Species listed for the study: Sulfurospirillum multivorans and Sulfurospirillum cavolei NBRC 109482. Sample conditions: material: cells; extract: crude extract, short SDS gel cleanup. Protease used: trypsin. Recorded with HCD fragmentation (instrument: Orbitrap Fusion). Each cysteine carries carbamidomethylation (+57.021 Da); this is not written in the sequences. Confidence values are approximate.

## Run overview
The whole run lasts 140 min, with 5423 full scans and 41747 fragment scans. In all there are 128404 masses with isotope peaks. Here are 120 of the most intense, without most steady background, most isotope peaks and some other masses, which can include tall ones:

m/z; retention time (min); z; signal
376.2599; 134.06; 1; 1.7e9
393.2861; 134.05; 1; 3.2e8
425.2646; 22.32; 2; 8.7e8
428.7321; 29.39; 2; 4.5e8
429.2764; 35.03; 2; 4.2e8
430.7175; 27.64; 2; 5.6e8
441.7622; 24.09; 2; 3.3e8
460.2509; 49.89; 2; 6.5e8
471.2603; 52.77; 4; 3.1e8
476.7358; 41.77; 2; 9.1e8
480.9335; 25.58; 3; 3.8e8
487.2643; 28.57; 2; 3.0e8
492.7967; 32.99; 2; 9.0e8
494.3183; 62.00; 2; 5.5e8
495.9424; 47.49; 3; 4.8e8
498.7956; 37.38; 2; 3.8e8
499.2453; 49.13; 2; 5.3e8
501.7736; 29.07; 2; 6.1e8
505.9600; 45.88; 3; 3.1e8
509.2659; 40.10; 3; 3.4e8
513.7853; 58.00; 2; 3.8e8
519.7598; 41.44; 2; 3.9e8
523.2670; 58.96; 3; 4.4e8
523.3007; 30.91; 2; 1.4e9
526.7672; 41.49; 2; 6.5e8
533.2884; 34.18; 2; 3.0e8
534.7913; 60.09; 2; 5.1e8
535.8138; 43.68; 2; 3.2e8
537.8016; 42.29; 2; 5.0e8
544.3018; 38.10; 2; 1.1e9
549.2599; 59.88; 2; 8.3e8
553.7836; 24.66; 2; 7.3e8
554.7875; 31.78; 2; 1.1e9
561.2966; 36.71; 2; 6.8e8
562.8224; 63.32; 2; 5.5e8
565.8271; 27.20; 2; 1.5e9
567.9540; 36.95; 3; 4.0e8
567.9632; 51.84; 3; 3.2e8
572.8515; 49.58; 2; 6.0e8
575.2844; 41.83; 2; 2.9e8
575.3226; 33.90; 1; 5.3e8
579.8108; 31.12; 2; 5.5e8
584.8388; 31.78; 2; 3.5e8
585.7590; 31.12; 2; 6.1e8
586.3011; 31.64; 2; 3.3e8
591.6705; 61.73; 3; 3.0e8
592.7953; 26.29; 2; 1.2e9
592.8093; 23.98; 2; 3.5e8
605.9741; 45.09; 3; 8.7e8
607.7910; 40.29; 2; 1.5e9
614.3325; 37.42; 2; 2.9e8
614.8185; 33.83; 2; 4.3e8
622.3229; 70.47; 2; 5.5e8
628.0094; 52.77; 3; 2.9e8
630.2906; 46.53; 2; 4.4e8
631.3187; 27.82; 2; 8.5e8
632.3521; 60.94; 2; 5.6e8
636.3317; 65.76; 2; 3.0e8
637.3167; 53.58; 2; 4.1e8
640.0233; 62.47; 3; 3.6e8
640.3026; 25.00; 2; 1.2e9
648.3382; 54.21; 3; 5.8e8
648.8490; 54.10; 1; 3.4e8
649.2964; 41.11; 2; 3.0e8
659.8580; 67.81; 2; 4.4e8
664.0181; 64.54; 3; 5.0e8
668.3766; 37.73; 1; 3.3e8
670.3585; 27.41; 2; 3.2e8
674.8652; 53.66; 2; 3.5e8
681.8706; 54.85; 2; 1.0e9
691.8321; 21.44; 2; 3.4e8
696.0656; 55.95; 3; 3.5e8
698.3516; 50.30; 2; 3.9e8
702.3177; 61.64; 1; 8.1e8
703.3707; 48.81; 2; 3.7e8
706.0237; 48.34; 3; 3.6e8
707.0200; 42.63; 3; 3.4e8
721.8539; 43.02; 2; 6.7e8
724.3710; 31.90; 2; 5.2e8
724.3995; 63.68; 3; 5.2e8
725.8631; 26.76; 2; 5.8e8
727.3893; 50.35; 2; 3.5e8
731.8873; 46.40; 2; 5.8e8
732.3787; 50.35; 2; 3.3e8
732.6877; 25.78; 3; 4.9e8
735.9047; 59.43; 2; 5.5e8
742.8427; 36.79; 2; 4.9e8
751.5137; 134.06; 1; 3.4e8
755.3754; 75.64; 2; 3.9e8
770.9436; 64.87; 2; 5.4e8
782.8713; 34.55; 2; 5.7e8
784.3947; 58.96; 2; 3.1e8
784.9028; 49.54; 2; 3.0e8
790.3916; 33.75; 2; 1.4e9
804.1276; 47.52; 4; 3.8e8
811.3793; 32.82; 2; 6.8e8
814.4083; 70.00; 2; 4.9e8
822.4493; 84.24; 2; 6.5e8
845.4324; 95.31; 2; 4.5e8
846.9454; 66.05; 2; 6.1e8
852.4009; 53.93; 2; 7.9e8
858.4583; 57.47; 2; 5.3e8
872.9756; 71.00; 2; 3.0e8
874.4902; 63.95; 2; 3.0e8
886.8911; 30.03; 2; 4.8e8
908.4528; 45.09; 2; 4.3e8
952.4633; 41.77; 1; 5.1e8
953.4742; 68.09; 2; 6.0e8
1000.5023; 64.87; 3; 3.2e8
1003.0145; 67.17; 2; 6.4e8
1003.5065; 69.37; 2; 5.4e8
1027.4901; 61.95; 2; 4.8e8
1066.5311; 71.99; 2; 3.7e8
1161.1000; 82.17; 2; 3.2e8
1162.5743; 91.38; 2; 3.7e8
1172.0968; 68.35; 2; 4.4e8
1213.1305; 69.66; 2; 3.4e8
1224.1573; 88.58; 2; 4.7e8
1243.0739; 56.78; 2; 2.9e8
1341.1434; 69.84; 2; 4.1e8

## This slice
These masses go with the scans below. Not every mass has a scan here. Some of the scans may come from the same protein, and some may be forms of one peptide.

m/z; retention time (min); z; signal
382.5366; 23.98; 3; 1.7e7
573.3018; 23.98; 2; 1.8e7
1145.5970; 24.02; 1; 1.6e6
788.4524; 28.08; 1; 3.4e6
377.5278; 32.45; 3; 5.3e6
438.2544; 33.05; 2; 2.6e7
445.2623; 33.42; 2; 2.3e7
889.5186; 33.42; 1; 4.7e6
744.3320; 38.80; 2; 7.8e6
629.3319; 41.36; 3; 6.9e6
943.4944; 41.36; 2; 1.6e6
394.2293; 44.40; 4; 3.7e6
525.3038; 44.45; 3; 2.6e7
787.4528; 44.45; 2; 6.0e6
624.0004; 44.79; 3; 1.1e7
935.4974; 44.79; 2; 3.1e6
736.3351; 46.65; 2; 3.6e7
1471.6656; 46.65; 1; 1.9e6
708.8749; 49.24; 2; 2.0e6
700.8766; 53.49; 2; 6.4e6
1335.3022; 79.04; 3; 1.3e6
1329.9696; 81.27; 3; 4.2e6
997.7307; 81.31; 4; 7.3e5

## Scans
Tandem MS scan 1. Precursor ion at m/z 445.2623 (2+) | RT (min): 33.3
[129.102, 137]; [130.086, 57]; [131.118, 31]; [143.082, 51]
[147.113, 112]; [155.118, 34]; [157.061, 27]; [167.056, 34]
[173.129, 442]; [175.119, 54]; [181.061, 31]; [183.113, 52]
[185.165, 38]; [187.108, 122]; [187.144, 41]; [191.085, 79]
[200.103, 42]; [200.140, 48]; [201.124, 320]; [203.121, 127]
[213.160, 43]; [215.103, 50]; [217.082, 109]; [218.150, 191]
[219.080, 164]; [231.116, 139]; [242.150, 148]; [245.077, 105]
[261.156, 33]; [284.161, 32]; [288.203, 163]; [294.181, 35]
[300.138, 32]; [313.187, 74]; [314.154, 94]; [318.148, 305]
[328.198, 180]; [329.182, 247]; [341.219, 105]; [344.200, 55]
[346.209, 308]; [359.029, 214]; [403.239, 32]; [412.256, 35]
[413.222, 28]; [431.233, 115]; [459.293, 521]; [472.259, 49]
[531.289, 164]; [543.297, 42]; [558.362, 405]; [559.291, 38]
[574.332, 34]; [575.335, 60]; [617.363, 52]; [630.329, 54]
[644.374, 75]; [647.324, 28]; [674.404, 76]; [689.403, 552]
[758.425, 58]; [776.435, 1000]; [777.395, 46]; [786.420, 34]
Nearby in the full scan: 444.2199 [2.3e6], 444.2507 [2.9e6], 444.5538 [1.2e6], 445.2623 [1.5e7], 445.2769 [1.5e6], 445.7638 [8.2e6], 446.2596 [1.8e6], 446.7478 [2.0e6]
Fragment assignments: y1 (147.11); y2 (218.15); y3 (346.21); y4 (459.29); y5 (558.36); y6 (689.40); y7 (776.44); b2 (201.12); b4 (431.23); y1-H2O (129.10); y1-NH3 (130.09); y2-H2O (200.14); y3-H2O (328.20); y3-NH3 (329.18); y7-H2O (758.43); b2-H2O (183.11); b3-H2O (314.15); b4-H2O (413.22); a2 (173.13); a4 (403.24); int. VI-CO (185.17); int. SM-CO (191.09); int. QA (200.10); int. MV-CO (203.12); int. VI (213.16); int. SM (219.08); int. MV (231.12); int. IQ (242.15); int. SMV-H2O (300.14); int. IQA (313.19); int. SMV (318.15); int. VIQ (341.22); int. MVI (344.20); int. VIQA (412.26); int. MVIQ (472.26)
Proposed sequence: ISMVIQAK, probability 99%

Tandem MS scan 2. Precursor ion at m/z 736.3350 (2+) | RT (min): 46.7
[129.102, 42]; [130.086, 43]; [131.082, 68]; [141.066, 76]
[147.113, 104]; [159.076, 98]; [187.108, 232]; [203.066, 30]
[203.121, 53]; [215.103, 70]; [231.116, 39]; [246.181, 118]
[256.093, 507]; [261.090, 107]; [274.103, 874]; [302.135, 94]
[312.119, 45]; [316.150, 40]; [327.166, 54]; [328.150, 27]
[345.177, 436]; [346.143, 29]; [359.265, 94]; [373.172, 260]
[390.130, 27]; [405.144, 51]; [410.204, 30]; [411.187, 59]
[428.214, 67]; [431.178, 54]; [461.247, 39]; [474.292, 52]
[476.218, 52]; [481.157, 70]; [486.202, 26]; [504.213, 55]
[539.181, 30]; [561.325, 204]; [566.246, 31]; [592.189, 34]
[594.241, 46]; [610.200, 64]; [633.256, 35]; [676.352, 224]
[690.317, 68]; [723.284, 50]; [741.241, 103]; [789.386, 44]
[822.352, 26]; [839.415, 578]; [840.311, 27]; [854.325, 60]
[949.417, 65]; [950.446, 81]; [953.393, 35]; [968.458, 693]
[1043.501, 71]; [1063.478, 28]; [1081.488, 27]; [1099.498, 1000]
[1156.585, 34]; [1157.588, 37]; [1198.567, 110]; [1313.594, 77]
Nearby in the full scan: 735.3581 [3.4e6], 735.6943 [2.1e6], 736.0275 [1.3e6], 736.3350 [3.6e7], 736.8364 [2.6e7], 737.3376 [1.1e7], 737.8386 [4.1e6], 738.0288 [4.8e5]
Fragment assignments: y1 (147.11); y2 (246.18); y3 (359.27); y4 (474.29); y5 (561.33); y6 (676.35); y7 (839.42); y8 (968.46); y9 (1099.50); y10 (1198.57); y11 (1313.59); b2 (159.08); b3 (274.10); b4 (373.17); b5 (504.21); b6 (633.26); y1-H2O (129.10); y1-NH3 (130.09); y8-H2O (950.45); y8-NH3^2+ (476.22); y9-H2O (1081.49); b2-H2O (141.07); b3-H2O (256.09); b5-H2O (486.20); a2 (131.08); a4 (345.18); int. DV-CO (187.11); int. SD (203.07); int. VM-CO (203.12); int. DV (215.10); int. VM (231.12); int. ME (261.09); int. SDV (302.14); int. SDI (316.15); int. DVM (346.14); int. DSDI (431.18); int. YDSD (481.16); int. MEYD (539.18)
Proposed sequence: ASDVMEYDSDIVK, probability 99%
Another precursor seems to contribute: IIDSRDDVELVCVNDTANR (3+, m/z 735.36): y4 (461.25); y6 (690.32); y7 (789.39); y8 (949.42); b9 (1043.50); b10 (1156.59)

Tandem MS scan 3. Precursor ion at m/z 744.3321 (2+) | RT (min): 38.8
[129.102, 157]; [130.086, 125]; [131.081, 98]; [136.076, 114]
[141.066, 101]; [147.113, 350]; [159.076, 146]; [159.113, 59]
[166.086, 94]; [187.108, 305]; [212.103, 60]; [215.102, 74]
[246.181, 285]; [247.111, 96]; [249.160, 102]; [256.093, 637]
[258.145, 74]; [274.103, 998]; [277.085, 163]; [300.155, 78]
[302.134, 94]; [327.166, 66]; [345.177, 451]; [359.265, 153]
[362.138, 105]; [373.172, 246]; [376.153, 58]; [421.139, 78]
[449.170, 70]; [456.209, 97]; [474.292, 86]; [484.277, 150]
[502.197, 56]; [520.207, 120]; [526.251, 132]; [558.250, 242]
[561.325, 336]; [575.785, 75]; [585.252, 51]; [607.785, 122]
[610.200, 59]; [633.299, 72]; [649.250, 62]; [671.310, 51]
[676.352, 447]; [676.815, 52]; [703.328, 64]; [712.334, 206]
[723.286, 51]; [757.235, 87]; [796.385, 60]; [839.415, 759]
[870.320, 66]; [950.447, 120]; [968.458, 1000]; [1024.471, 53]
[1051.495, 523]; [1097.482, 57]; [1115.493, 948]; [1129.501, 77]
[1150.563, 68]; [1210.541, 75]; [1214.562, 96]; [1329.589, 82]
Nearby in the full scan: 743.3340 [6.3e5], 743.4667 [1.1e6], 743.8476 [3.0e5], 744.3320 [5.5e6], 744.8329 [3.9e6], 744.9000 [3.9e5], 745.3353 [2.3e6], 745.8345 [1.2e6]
Relative to scan 2, the neutral mass is about 15.99 Da heavier. Shared peaks include scan 2's y1, y2, y3, y4, y5, y6, y7 and y8. Moved by the same mass: that scan's b5 to 520.21, b6 to 649.25, y9 to 1115.49, y10 to 1214.56, y11 to 1329.59.
Fragment assignments: y1 (147.11); y2 (246.18); y3 (359.27); y4 (474.29); y5 (561.33); y6 (676.35); y7 (839.42); y8 (968.46); y9 (1115.49); y9^2+ (558.25); y10 (1214.56); y10^2+ (607.79); y11 (1329.59); b2 (159.08); b3 (274.10); b4 (373.17); b5 (520.21); b6 (649.25); y1-H2O (129.10); y1-NH3 (130.09); y8-H2O (950.45); y9-CH4SO (1051.50); y9-H2O (1097.48); y9-CH4SO^2+ (526.25); y10-CH4SO (1150.56); y10-CH4SO^2+ (575.79); b2-H2O (141.07); b3-H2O (256.09); b5-CH4SO (456.21); b5-H2O (502.20); b6-CH4SO (585.25); a2 (131.08); a4 (345.18); precursor-CH4SO^2+ (712.33); int. DV-CO (187.11); int. DV (215.10); int. VM[Oxidation] (247.11); int. M[Oxidation]E (277.09); int. SDV (302.13); int. DVM[Oxidation] (362.14); int. VM[Oxidation]E (376.15); int. SDVM[Oxidation] (449.17); immonium Y (136.08)
Proposed sequence: ASDVM[Oxidation]EYDSDIVK, probability 99%

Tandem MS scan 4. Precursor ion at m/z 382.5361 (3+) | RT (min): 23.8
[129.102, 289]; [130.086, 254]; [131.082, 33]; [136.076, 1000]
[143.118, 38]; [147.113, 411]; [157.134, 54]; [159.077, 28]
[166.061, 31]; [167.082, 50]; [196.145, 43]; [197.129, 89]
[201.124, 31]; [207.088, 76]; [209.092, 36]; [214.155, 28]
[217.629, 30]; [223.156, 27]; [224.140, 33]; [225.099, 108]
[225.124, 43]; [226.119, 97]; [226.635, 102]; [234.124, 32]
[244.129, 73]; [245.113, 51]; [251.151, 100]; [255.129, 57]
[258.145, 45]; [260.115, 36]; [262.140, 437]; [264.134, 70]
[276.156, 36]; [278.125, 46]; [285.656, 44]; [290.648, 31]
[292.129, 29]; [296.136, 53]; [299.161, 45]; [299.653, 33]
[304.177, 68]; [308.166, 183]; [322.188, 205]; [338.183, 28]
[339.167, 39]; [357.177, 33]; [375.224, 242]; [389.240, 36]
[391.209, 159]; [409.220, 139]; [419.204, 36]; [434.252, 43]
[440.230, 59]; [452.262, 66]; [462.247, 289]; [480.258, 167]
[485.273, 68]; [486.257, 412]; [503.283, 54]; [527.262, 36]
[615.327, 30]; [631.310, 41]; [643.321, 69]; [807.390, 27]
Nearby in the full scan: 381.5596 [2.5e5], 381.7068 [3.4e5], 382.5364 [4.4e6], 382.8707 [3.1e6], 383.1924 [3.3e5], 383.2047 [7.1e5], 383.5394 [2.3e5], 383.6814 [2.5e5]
Fragment assignments: y1 (147.11); y2 (262.14); y3 (375.22); y4 (503.28); b3 (322.19); b4 (409.22); b5 (480.26); b6 (643.32); y1-H2O (129.10); y1-NH3 (130.09); y2-H2O (244.13); y2-NH3 (245.11); y4-H2O (485.27); y4-NH3 (486.26); y7-NH3 (807.39); b3-H2O (304.18); b4-H2O (391.21); b5-H2O (462.25); a2 (157.13); a5 (452.26); a6 (615.33); int. SA-CO (131.08); int. SA (159.08); int. HS-H2O (207.09); int. LH-CO (223.16); int. HS (225.10); int. LH (251.15); int. YQ-CO (264.13); int. HSA-H2O (278.13); int. YQ (292.13); int. HSA (296.14); int. LHS (338.18); int. QLD (357.18); immonium Y (136.08)
Proposed sequence: ALHSAYQLDK, probability 99%

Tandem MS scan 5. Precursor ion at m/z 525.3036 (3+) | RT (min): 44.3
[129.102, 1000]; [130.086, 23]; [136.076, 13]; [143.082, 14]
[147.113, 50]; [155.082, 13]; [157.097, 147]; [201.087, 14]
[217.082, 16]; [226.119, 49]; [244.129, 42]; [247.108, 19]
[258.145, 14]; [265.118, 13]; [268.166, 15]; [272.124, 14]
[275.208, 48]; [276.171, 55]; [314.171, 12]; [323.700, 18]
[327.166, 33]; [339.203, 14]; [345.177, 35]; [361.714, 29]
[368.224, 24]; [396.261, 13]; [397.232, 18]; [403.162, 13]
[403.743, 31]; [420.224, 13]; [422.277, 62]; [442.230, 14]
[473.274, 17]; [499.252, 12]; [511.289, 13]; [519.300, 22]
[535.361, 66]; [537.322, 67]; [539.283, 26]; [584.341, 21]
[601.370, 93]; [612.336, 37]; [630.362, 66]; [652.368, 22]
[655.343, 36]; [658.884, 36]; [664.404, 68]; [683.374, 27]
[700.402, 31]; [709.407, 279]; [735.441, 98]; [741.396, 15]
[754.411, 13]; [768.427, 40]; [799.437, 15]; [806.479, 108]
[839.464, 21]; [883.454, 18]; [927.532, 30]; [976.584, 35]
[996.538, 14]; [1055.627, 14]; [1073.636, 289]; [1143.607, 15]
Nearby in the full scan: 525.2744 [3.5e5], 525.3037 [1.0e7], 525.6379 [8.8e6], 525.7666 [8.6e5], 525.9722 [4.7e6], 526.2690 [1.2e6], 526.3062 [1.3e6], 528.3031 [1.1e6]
Fragment assignments: y1 (147.11); y2 (275.21); y3 (422.28); y4 (535.36); y5 (664.40); y6 (735.44); y6^2+ (368.22); y7 (806.48); y7^2+ (403.74); y9 (976.58); y10 (1073.64); y10^2+ (537.32); y11^2+ (601.37); y12^2+ (658.88); y13^2+ (709.41); y13^3+ (473.27); b2 (157.10); b3 (258.15); b7 (655.34); b8 (768.43); b9 (839.46); y1-NH3 (130.09); y5-H2O^2+ (323.70); y10-H2O (1055.63); y13-H2O^2+ (700.40); a2 (129.10); precursor-H2O^3+ (519.30); int. AA (143.08); int. PG (155.08); int. AE (201.09); int. TD (217.08); int. DK (244.13); int. PGI (268.17); int. AAE (272.12); int. FK (276.17); int. AEI (314.17); int. TDK-H2O (327.17); int. PGIA (339.20); int. TDK (345.18); int. KPGI (396.26); int. TDKP (442.23); int. PGIAAE (539.28)
Proposed sequence: GVTDKPGIAAEIFKK, probability 99%

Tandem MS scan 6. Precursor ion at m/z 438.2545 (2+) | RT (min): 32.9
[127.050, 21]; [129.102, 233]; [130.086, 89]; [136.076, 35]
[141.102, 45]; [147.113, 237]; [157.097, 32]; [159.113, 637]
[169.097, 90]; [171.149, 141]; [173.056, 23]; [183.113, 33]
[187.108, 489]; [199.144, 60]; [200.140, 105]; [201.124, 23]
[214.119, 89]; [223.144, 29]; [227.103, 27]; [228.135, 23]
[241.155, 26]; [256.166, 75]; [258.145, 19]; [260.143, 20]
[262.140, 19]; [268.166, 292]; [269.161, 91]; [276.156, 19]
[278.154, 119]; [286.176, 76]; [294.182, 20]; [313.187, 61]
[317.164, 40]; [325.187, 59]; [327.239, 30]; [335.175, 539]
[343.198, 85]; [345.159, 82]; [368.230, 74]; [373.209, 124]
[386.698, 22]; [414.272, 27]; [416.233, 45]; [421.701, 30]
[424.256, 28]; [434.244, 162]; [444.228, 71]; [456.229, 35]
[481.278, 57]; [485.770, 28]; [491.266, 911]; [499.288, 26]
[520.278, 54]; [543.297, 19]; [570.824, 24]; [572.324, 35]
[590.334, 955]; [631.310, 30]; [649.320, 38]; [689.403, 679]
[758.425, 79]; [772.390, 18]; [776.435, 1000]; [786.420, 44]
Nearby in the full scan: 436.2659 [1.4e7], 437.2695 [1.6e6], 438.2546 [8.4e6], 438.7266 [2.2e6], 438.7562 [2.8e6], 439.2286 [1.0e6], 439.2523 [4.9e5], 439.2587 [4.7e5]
Fragment assignments: y1 (147.11); y2 (278.15); y3 (335.18); y4 (434.24); y5 (491.27); y6 (590.33); y7 (689.40); y8 (776.44); b2 (187.11); b3 (286.18); y1-H2O (129.10); y1-NH3 (130.09); y2-H2O (260.14); y3-H2O (317.16); y4-H2O (416.23); y8-H2O (758.43); b2-H2O (169.10); b3-H2O (268.17); b5-H2O (424.26); a2 (159.11); int. VG (157.10); int. VV-CO (171.15); int. VV (199.14); int. GVG (214.12); int. VVG (256.17); int. VGVG (313.19); int. SVVG (343.20); int. GVGM (345.16)
Proposed sequence: VSVVGVGMK, probability 99%

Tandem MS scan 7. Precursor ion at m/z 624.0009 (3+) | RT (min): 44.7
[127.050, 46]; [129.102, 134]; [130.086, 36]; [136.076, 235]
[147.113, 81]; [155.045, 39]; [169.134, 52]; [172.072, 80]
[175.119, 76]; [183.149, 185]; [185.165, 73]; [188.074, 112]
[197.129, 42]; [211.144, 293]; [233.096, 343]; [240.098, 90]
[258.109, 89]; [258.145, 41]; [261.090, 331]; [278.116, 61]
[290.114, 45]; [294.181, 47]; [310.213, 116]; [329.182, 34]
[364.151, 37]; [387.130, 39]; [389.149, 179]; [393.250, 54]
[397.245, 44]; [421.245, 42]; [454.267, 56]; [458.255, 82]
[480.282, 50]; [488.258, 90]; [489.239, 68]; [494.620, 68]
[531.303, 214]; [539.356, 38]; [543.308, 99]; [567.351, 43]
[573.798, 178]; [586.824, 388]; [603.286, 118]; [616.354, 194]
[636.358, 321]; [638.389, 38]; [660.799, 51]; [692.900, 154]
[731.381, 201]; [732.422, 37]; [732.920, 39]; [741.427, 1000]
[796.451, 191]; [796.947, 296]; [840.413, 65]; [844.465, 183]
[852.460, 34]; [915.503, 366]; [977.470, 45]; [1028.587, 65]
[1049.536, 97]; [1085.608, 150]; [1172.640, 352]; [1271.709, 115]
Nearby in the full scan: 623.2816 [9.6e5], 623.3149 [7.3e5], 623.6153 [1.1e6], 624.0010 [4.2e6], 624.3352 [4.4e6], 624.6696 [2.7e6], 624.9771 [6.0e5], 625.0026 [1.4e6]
Fragment assignments: y1 (175.12); y4 (488.26); y5 (616.35); y6 (731.38); y7 (844.47); y8 (915.50); y8^2+ (458.26); y9 (1028.59); y10 (1085.61); y10^2+ (543.31); y11 (1172.64); y11^2+ (586.82); y12 (1271.71); y12^2+ (636.36); y13^2+ (692.90); y14^2+ (741.43); y14^3+ (494.62); b2 (261.09); b3 (389.15); y14-H2O^2+ (732.42); y14-NH3^2+ (732.92); y15-H2O^2+ (796.45); y15-NH3^2+ (796.95); a2 (233.10); int. PL-CO (183.15); int. PL (211.14); int. EQ-H2O (240.10); int. EQ (258.11); int. SGI (258.15); int. PLV (310.21); int. SGIA (329.18); int. PLVS (397.25); int. PLVSG (454.27); int. PLVSGI (567.35)
Proposed sequence: MEQPLVSGIALDKNQAR, probability 99%

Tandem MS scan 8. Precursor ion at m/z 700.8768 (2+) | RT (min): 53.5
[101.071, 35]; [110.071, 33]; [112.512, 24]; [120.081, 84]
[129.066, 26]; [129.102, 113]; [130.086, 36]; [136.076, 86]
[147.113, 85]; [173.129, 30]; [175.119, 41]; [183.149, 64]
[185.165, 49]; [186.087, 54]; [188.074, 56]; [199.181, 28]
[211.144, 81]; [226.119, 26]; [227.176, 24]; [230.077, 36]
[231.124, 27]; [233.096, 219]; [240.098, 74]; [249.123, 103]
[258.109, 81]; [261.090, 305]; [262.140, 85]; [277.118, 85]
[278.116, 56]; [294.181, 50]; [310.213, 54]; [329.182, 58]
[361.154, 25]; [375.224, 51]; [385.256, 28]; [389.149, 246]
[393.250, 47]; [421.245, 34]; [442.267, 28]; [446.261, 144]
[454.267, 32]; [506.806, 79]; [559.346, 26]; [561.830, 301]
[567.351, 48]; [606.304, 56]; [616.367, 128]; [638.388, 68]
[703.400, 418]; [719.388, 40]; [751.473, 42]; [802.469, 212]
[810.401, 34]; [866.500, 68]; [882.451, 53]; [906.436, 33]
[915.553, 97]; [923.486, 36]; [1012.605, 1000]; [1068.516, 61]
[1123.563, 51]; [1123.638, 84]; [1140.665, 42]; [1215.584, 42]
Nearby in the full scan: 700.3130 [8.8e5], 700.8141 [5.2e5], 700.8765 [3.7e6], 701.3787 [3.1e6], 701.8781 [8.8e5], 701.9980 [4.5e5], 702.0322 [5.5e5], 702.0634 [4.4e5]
Relative to scan 7, the neutral mass is about 469.24 Da lighter. Recurring here: that scan's b2 and b3. Moved by the same mass: that scan's y5 to 147.11 (y1 here), y6 to 262.14 (y2 here), y7 to 375.22 (y3 here), y8 to 446.26 (y4 here), y9 to 559.35 (y5 here).
Fragment assignments: y1 (147.11); y2 (262.14); y3 (375.22); y4 (446.26); y5 (559.35); y6 (616.37); y7 (703.40); y8 (802.47); y9 (915.55); y10 (1012.61); y10^2+ (506.81); y11 (1140.67); b2 (261.09); b3 (389.15); y1-H2O (129.10); y1-NH3 (130.09); y11-NH3 (1123.64); y11-H2O^2+ (561.83); a2 (233.10); a3 (361.15); int. PL-CO (183.15); int. PL (211.14); int. QP (226.12); int. EQ-H2O (240.10); int. EQ (258.11); int. PLV (310.21); int. SGIA (329.18); int. PLVSG (454.27); int. PLVSGI (567.35); immonium Q (101.07)
Proposed sequence: MEQPLVSGIALDK, probability 99%

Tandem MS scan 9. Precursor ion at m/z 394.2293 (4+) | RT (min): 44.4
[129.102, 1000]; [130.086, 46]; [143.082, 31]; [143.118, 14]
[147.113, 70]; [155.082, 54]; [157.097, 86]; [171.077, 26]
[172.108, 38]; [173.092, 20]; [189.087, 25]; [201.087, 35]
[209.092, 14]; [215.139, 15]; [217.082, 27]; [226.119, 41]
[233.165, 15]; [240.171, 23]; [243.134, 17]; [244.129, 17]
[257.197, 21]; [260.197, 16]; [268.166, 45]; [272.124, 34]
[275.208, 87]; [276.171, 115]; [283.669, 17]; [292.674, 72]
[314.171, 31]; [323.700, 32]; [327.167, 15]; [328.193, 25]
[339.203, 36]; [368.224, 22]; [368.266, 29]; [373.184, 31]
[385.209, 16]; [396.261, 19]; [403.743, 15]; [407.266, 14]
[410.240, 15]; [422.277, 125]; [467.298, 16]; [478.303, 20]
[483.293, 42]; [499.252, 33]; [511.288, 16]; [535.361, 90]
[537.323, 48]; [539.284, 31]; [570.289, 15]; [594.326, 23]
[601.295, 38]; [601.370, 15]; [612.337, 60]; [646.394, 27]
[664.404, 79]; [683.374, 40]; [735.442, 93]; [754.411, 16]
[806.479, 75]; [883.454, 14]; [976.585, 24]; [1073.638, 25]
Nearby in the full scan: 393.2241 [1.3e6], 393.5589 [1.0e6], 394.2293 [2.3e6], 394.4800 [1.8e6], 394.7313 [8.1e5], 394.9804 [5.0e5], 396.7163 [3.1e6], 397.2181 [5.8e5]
The same neutral mass as scan 5, in a different charge state and at about the same time. The peaks in common include that scan's y6, y6^2+, y7, y7^2+, y9, y10, y10^2+ and y11^2+.
Fragment assignments: y1 (147.11); y2 (275.21); y3 (422.28); y4 (535.36); y5 (664.40); y6 (735.44); y6^2+ (368.22); y7 (806.48); y7^2+ (403.74); y9 (976.59); y10 (1073.64); y10^2+ (537.32); y11^2+ (601.37); b2 (157.10); y1-NH3 (130.09); y2-H2O (257.20); y5-H2O (646.39); y5-H2O^2+ (323.70); a2 (129.10); int. AA (143.08); int. PG (155.08); int. AE-CO (173.09); int. TD-CO (189.09); int. AE (201.09); int. EI-CO (215.14); int. TD (217.08); int. EI (243.13); int. DK (244.13); int. PGI (268.17); int. AAE (272.12); int. FK (276.17); int. AEI (314.17); int. PGIA (339.20); int. IAAE (385.21); int. KPGI (396.26); int. PGIAA (410.24); int. PGIAAE (539.28)
Proposed sequence: GVTDKPGIAAEIFKK, probability 99%

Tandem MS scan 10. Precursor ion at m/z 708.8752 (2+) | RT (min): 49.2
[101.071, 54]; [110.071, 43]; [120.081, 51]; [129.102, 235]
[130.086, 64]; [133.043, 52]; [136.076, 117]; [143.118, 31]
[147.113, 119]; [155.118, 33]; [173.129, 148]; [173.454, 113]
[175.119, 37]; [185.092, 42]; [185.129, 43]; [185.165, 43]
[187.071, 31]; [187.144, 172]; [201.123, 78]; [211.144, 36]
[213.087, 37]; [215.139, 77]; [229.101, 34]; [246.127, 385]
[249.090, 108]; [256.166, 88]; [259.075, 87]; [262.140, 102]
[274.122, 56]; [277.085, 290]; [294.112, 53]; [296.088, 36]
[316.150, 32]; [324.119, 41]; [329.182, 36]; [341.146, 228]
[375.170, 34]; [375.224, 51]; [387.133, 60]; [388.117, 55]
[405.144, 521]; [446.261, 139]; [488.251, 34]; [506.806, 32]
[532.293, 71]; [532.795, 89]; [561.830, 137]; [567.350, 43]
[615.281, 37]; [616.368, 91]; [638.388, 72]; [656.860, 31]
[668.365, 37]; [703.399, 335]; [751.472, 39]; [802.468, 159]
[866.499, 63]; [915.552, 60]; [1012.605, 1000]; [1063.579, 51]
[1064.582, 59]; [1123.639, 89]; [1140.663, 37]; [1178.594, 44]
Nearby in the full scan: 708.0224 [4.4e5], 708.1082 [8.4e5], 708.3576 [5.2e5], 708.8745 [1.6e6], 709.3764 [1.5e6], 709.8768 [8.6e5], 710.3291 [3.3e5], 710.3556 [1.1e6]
Compared with scan 8, this peptide measures about 16.00 Da heavier. Shared peaks include that scan's y4, y6, y7, y8, y9, y10, y10^2+ and y11. Moved by the same mass: that scan's b2 to 277.09, b3 to 405.14.
Fragment assignments: y1 (147.11); y2 (262.14); y3 (375.22); y4 (446.26); y6 (616.37); y7 (703.40); y8 (802.47); y9 (915.55); y10 (1012.61); y10^2+ (506.81); y11 (1140.66); b2 (277.09); b3 (405.14); b5 (615.28); y1-H2O (129.10); y1-NH3 (130.09); y11-NH3 (1123.64); y11-H2O^2+ (561.83); b2-CH4SO (213.09); b2-H2O (259.08); b3-CH4SO (341.15); b3-H2O (387.13); b3-NH3 (388.12); a2 (249.09); int. IA (185.13); int. PL (211.14); int. SGIA (329.18); int. PLVSGI (567.35); immonium Q (101.07)
Proposed sequence: M[Oxidation]EQPLVSGIALDK, probability 99%

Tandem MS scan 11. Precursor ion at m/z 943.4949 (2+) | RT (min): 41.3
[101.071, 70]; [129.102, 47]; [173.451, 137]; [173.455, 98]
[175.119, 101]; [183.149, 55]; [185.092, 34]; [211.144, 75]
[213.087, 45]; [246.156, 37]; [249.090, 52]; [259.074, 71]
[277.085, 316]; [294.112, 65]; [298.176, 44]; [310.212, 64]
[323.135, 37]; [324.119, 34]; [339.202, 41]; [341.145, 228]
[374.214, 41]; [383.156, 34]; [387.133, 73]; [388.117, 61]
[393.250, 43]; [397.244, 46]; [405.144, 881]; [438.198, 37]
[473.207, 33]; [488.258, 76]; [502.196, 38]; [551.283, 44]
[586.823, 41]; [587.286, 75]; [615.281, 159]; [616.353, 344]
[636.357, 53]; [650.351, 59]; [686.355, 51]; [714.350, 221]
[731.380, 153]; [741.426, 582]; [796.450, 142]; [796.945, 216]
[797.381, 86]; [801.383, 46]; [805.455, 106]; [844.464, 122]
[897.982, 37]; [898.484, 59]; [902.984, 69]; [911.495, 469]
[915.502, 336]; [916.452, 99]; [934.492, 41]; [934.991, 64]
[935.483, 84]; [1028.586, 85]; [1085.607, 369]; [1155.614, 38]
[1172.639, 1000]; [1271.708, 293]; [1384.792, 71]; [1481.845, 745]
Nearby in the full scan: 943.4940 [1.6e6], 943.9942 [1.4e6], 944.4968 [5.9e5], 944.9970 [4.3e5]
Relative to scan 7, this peptide measures about 15.99 Da heavier. Recurring here: that scan's y8, y9, y10, y11, y11^2+, y12, y12^2+ and y14^2+. Shifted by that mass: that scan's b2 to 277.09, b3 to 405.14.
Fragment assignments: y1 (175.12); y2 (246.16); y3 (374.21); y4 (488.26); y5 (616.35); y6 (731.38); y7 (844.46); y8 (915.50); y9 (1028.59); y10 (1085.61); y11 (1172.64); y11^2+ (586.82); y12 (1271.71); y12^2+ (636.36); y13 (1384.79); y14 (1481.85); y14^2+ (741.43); y15^2+ (805.46); b2 (277.09); b3 (405.14); b4 (502.20); b5 (615.28); b6 (714.35); b7 (801.38); b11 (1155.61); y15-H2O^2+ (796.45); y15-NH3^2+ (796.95); b2-CH4SO (213.09); b2-H2O (259.07); b3-CH4SO (341.15); b3-H2O (387.13); b3-NH3 (388.12); b4-CH4SO (438.20); b5-CH4SO (551.28); b6-CH4SO (650.35); a2 (249.09); a5 (587.29); a6 (686.36); precursor-CH4SO^2+ (911.50); precursor-H2O^2+ (934.49); int. PL-CO (183.15); int. PL (211.14); int. PLV (310.21); int. QPL (339.20); int. PLVS (397.24); immonium Q (101.07); precursor-H2O^2+ M+1 (934.99)
Proposed sequence: M[Oxidation]EQPLVSGIALDKNQAR, probability 99%

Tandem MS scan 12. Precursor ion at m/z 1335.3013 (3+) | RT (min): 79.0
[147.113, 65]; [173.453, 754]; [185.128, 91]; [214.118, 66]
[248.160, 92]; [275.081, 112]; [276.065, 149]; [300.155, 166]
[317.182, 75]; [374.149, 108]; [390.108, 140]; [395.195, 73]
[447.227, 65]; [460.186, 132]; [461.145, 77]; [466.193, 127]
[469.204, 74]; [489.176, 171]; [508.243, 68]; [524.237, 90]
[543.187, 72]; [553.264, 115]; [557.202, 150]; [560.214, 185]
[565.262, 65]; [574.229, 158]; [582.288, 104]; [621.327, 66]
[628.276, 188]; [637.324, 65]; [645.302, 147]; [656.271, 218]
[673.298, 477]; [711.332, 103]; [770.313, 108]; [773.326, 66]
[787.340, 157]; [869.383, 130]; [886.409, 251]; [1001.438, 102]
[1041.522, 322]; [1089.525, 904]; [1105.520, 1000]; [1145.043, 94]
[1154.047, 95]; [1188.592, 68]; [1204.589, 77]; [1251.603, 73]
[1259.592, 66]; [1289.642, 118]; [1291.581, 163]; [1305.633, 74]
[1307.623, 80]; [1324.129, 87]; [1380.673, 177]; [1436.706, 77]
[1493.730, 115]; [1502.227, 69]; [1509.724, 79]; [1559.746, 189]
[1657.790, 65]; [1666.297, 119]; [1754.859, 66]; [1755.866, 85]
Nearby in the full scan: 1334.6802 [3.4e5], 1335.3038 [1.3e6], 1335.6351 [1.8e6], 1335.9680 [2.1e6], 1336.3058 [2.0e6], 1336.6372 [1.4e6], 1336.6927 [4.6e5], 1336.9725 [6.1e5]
Fragment assignments: y1 (147.11); y2 (248.16); y3 (395.20); y4 (524.24); y5 (637.32); y9 (1105.52); y9^2+ (553.26); y10 (1204.59); y11 (1305.63); y13 (1509.72); y23^2+ (1259.59); y26^2+ (1436.71); y27^2+ (1502.23); y28^2+ (1559.75); y30^2+ (1666.30); b2 (185.13); b3 (300.16); b4 (460.19); b5 (574.23); b6 (673.30); b7 (787.34); b8 (886.41); b9 (1001.44); y9-CH4SO (1041.52); y27-NH3^2+ (1493.73); y30-NH3^2+ (1657.79); b5-NH3 (557.20); b6-NH3 (656.27); b7-NH3 (770.31); b8-NH3 (869.38); a6 (645.30); int. NV (214.12); int. CN (275.08); int. DC (276.07); int. CNV (374.15); int. DCN (390.11); int. ADCN (461.15); int. PQNE (469.20); int. DCNV (489.18); int. PQNEL (582.29); int. PQNELE (711.33)
Proposed sequence: LADCNVNVDMIIQNVGHDGTTNLGFTVPQNELEM[Oxidation]TK, probability 85%; else LADCNVNVDM[Oxidation]IIQNVGHDGTTNLGFTVPQNELEMTK, probability 15%

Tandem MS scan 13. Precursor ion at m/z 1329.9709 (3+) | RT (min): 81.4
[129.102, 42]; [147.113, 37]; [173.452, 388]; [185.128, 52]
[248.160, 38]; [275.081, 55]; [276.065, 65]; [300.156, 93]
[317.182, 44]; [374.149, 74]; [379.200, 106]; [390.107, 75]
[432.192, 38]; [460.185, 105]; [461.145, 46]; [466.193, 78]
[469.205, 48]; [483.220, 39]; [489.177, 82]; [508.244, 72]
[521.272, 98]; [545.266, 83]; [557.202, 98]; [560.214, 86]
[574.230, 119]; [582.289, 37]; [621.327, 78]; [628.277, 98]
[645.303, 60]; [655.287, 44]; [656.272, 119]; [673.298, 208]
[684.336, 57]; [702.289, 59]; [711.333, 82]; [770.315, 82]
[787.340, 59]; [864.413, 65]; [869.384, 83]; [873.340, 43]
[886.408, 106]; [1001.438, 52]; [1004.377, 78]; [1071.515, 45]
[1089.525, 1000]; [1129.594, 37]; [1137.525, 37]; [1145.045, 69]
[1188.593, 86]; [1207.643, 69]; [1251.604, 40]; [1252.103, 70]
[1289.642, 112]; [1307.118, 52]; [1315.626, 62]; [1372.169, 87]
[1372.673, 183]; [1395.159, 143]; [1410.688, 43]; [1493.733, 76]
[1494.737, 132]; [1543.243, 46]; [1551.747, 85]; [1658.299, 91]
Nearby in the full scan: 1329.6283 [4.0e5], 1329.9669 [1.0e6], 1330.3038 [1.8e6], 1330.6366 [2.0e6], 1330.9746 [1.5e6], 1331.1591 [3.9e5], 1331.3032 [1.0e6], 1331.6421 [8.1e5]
Relative to scan 12, the neutral mass is about 15.99 Da lighter. Shared peaks include scan 12's b4, b5, b6, b7, b8, b9, y1 and y2. Shifted by that mass, divided by the ion's charge: that scan's y3 to 379.20, y4 to 508.24, y5 to 621.33, y9 to 1089.53, y9^2+ to 545.27.
Fragment assignments: y1 (147.11); y2 (248.16); y3 (379.20); y4 (508.24); y5 (621.33); y7 (864.41); y9 (1089.53); y9^2+ (545.27); y10 (1188.59); y11 (1289.64); y13 (1493.73); y21^2+ (1145.05); y23^2+ (1251.60); y24^2+ (1315.63); y25^2+ (1372.17); y28^2+ (1551.75); y30^2+ (1658.30); b2 (185.13); b3 (300.16); b4 (460.19); b5 (574.23); b6 (673.30); b7 (787.34); b8 (886.41); b9 (1001.44); y1-H2O (129.10); y9-H2O (1071.52); y24-NH3^2+ (1307.12); y28-NH3^2+ (1543.24); b5-NH3 (557.20); b6-H2O (655.29); b6-NH3 (656.27); b7-NH3 (770.32); b8-NH3 (869.38); a4 (432.19); a6 (645.30); int. CN (275.08); int. DC (276.07); int. CNV (374.15); int. DCN (390.11); int. ADCN (461.15); int. PQNE (469.21); int. DCNV (489.18); int. PQNEL (582.29); int. PQNELE (711.33); y23^2+ M+1 (1252.10); y25^2+ M+1 (1372.67); y13 M+1 (1494.74)
Proposed sequence: LADCNVNVDMIIQNVGHDGTTNLGFTVPQNELEMTK, probability 99%

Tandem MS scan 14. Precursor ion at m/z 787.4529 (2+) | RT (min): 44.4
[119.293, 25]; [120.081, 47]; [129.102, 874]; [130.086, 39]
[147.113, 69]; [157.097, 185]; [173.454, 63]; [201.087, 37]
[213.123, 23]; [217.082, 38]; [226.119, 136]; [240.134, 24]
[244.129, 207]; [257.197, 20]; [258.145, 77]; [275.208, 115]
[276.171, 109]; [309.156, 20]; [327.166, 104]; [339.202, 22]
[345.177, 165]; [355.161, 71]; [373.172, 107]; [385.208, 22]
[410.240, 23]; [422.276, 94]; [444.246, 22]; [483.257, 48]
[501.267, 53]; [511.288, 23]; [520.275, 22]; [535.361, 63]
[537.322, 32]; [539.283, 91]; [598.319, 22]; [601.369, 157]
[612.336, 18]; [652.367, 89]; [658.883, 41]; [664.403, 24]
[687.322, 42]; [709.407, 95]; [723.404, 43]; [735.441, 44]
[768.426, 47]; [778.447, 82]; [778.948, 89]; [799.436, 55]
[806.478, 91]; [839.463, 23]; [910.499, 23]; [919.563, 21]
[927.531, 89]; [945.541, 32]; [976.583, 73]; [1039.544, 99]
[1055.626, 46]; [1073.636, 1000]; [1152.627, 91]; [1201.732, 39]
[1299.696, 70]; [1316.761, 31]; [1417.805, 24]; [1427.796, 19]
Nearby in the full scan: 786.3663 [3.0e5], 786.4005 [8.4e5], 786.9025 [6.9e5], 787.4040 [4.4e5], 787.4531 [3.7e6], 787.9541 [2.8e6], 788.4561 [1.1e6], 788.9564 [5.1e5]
Same neutral mass as scan 5, at another charge and at about the same time. The peaks in common include that scan's y6, y7, y9, y10, y10^2+, y11^2+, y12^2+ and y13^2+.
Fragment assignments: y1 (147.11); y2 (275.21); y3 (422.28); y4 (535.36); y5 (664.40); y6 (735.44); y7 (806.48); y8 (919.56); y9 (976.58); y10 (1073.64); y10^2+ (537.32); y11 (1201.73); y11^2+ (601.37); y12 (1316.76); y12^2+ (658.88); y13 (1417.81); y13^2+ (709.41); b2 (157.10); b3 (258.15); b4 (373.17); b5 (501.27); b6 (598.32); b8 (768.43); b9 (839.46); b10 (910.50); b11 (1039.54); b11^2+ (520.28); b12 (1152.63); b13 (1299.70); b14 (1427.80); y1-NH3 (130.09); y2-H2O (257.20); y10-H2O (1055.63); b3-H2O (240.13); b4-H2O (355.16); b5-H2O (483.26); a2 (129.10); a4 (345.18); precursor-H2O^2+ (778.45); int. AE (201.09); int. TD (217.08); int. DK (244.13); int. FK (276.17); int. PGIA (339.20); int. IAAE (385.21); int. PGIAA (410.24); int. VTDK (444.25); int. PGIAAE (539.28); immonium F (120.08); precursor-H2O^2+ M+1 (778.95)
Proposed sequence: GVTDKPGIAAEIFKK, probability 99%

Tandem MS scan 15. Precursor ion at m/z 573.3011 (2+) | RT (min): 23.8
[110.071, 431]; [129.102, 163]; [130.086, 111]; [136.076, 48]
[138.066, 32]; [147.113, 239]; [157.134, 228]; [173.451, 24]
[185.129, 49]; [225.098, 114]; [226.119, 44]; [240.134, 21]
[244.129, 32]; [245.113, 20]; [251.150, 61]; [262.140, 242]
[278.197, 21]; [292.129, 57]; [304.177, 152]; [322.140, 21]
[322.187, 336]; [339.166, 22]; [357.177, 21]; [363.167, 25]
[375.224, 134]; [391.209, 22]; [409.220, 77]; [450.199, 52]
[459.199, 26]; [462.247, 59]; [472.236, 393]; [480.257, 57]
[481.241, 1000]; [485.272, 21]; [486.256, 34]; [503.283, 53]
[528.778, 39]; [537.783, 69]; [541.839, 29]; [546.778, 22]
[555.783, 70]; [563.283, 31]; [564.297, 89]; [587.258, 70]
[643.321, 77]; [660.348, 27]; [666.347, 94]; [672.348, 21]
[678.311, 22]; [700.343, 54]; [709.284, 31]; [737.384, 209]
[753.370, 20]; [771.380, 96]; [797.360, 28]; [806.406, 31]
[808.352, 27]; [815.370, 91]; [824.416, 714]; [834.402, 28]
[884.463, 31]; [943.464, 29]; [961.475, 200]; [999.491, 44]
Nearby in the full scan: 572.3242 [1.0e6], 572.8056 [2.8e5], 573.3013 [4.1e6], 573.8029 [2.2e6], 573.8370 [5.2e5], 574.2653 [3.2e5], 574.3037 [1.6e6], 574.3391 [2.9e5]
Same neutral mass as scan 4, at another charge and at about the same time. The peaks in common include scan 4's b3, b4, b5, b6, y1, y2, y3 and y4.
Fragment assignments: y1 (147.11); y2 (262.14); y3 (375.22); y4 (503.28); y5 (666.35); y6 (737.38); y7 (824.42); y8 (961.48); y8^2+ (481.24); y9^2+ (537.78); b2 (185.13); b3 (322.19); b4 (409.22); b5 (480.26); b6 (643.32); b7 (771.38); b8 (884.46); b9 (999.49); y1-H2O (129.10); y1-NH3 (130.09); y2-H2O (244.13); y2-NH3 (245.11); y4-H2O (485.27); y4-NH3 (486.26); y7-H2O (806.41); y8-H2O (943.46); y8-H2O^2+ (472.24); y9-H2O^2+ (528.78); b3-H2O (304.18); b4-H2O (391.21); b5-H2O (462.25); b7-H2O (753.37); a2 (157.13); precursor-H2O^2+ (564.30); int. HS (225.10); int. LH (251.15); int. YQ (292.13); int. SAY (322.14); int. QLD (357.18); int. AYQ (363.17); int. SAYQ (450.20); int. HSAY (459.20); immonium H (110.07); immonium Y (136.08)
Proposed sequence: ALHSAYQLDK, probability 99%

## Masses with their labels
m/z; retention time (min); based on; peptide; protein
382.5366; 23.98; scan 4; ALHSAYQLDK; lysC
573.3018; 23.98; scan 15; ALHSAYQLDK; lysC
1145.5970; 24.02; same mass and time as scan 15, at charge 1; ALHSAYQLDK; lysC
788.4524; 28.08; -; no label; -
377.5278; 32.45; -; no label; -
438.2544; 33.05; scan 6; VSVVGVGMK; lysC
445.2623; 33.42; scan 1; ISMVIQAK; lysC
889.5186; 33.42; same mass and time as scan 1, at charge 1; ISMVIQAK; lysC
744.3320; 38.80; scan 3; ASDVM[Oxidation]EYDSDIVK; lysC
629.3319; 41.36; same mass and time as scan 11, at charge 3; M[Oxidation]EQPLVSGIALDKNQAR; lysC
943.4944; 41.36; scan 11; M[Oxidation]EQPLVSGIALDKNQAR; lysC
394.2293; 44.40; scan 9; GVTDKPGIAAEIFKK; lysC
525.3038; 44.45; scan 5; GVTDKPGIAAEIFKK; lysC
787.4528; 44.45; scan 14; GVTDKPGIAAEIFKK; lysC
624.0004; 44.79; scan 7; MEQPLVSGIALDKNQAR; lysC
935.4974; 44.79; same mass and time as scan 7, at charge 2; MEQPLVSGIALDKNQAR; lysC
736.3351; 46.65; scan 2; ASDVMEYDSDIVK; lysC
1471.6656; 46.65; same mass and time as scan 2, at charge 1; ASDVMEYDSDIVK; lysC
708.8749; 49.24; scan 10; M[Oxidation]EQPLVSGIALDK; lysC
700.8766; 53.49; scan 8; MEQPLVSGIALDK; lysC
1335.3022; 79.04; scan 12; LADCNVNVDMIIQNVGHDGTTNLGFTVPQNELEM[Oxidation]TK (site uncertain); lysC
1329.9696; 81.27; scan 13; LADCNVNVDMIIQNVGHDGTTNLGFTVPQNELEMTK; lysC
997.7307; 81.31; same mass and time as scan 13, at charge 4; LADCNVNVDMIIQNVGHDGTTNLGFTVPQNELEMTK; lysC

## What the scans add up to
- Scans 1, 2, 3, 4, 5, 6, 7, 8, 9, 10, 11, 12, 13, 14 and 15: 8 peptides of Aspartokinase (lysC, A0AA86AMN3). These scans cover residues 246-262, 267-317, 325-346, 376-383 and 391-400 of its 400 residues.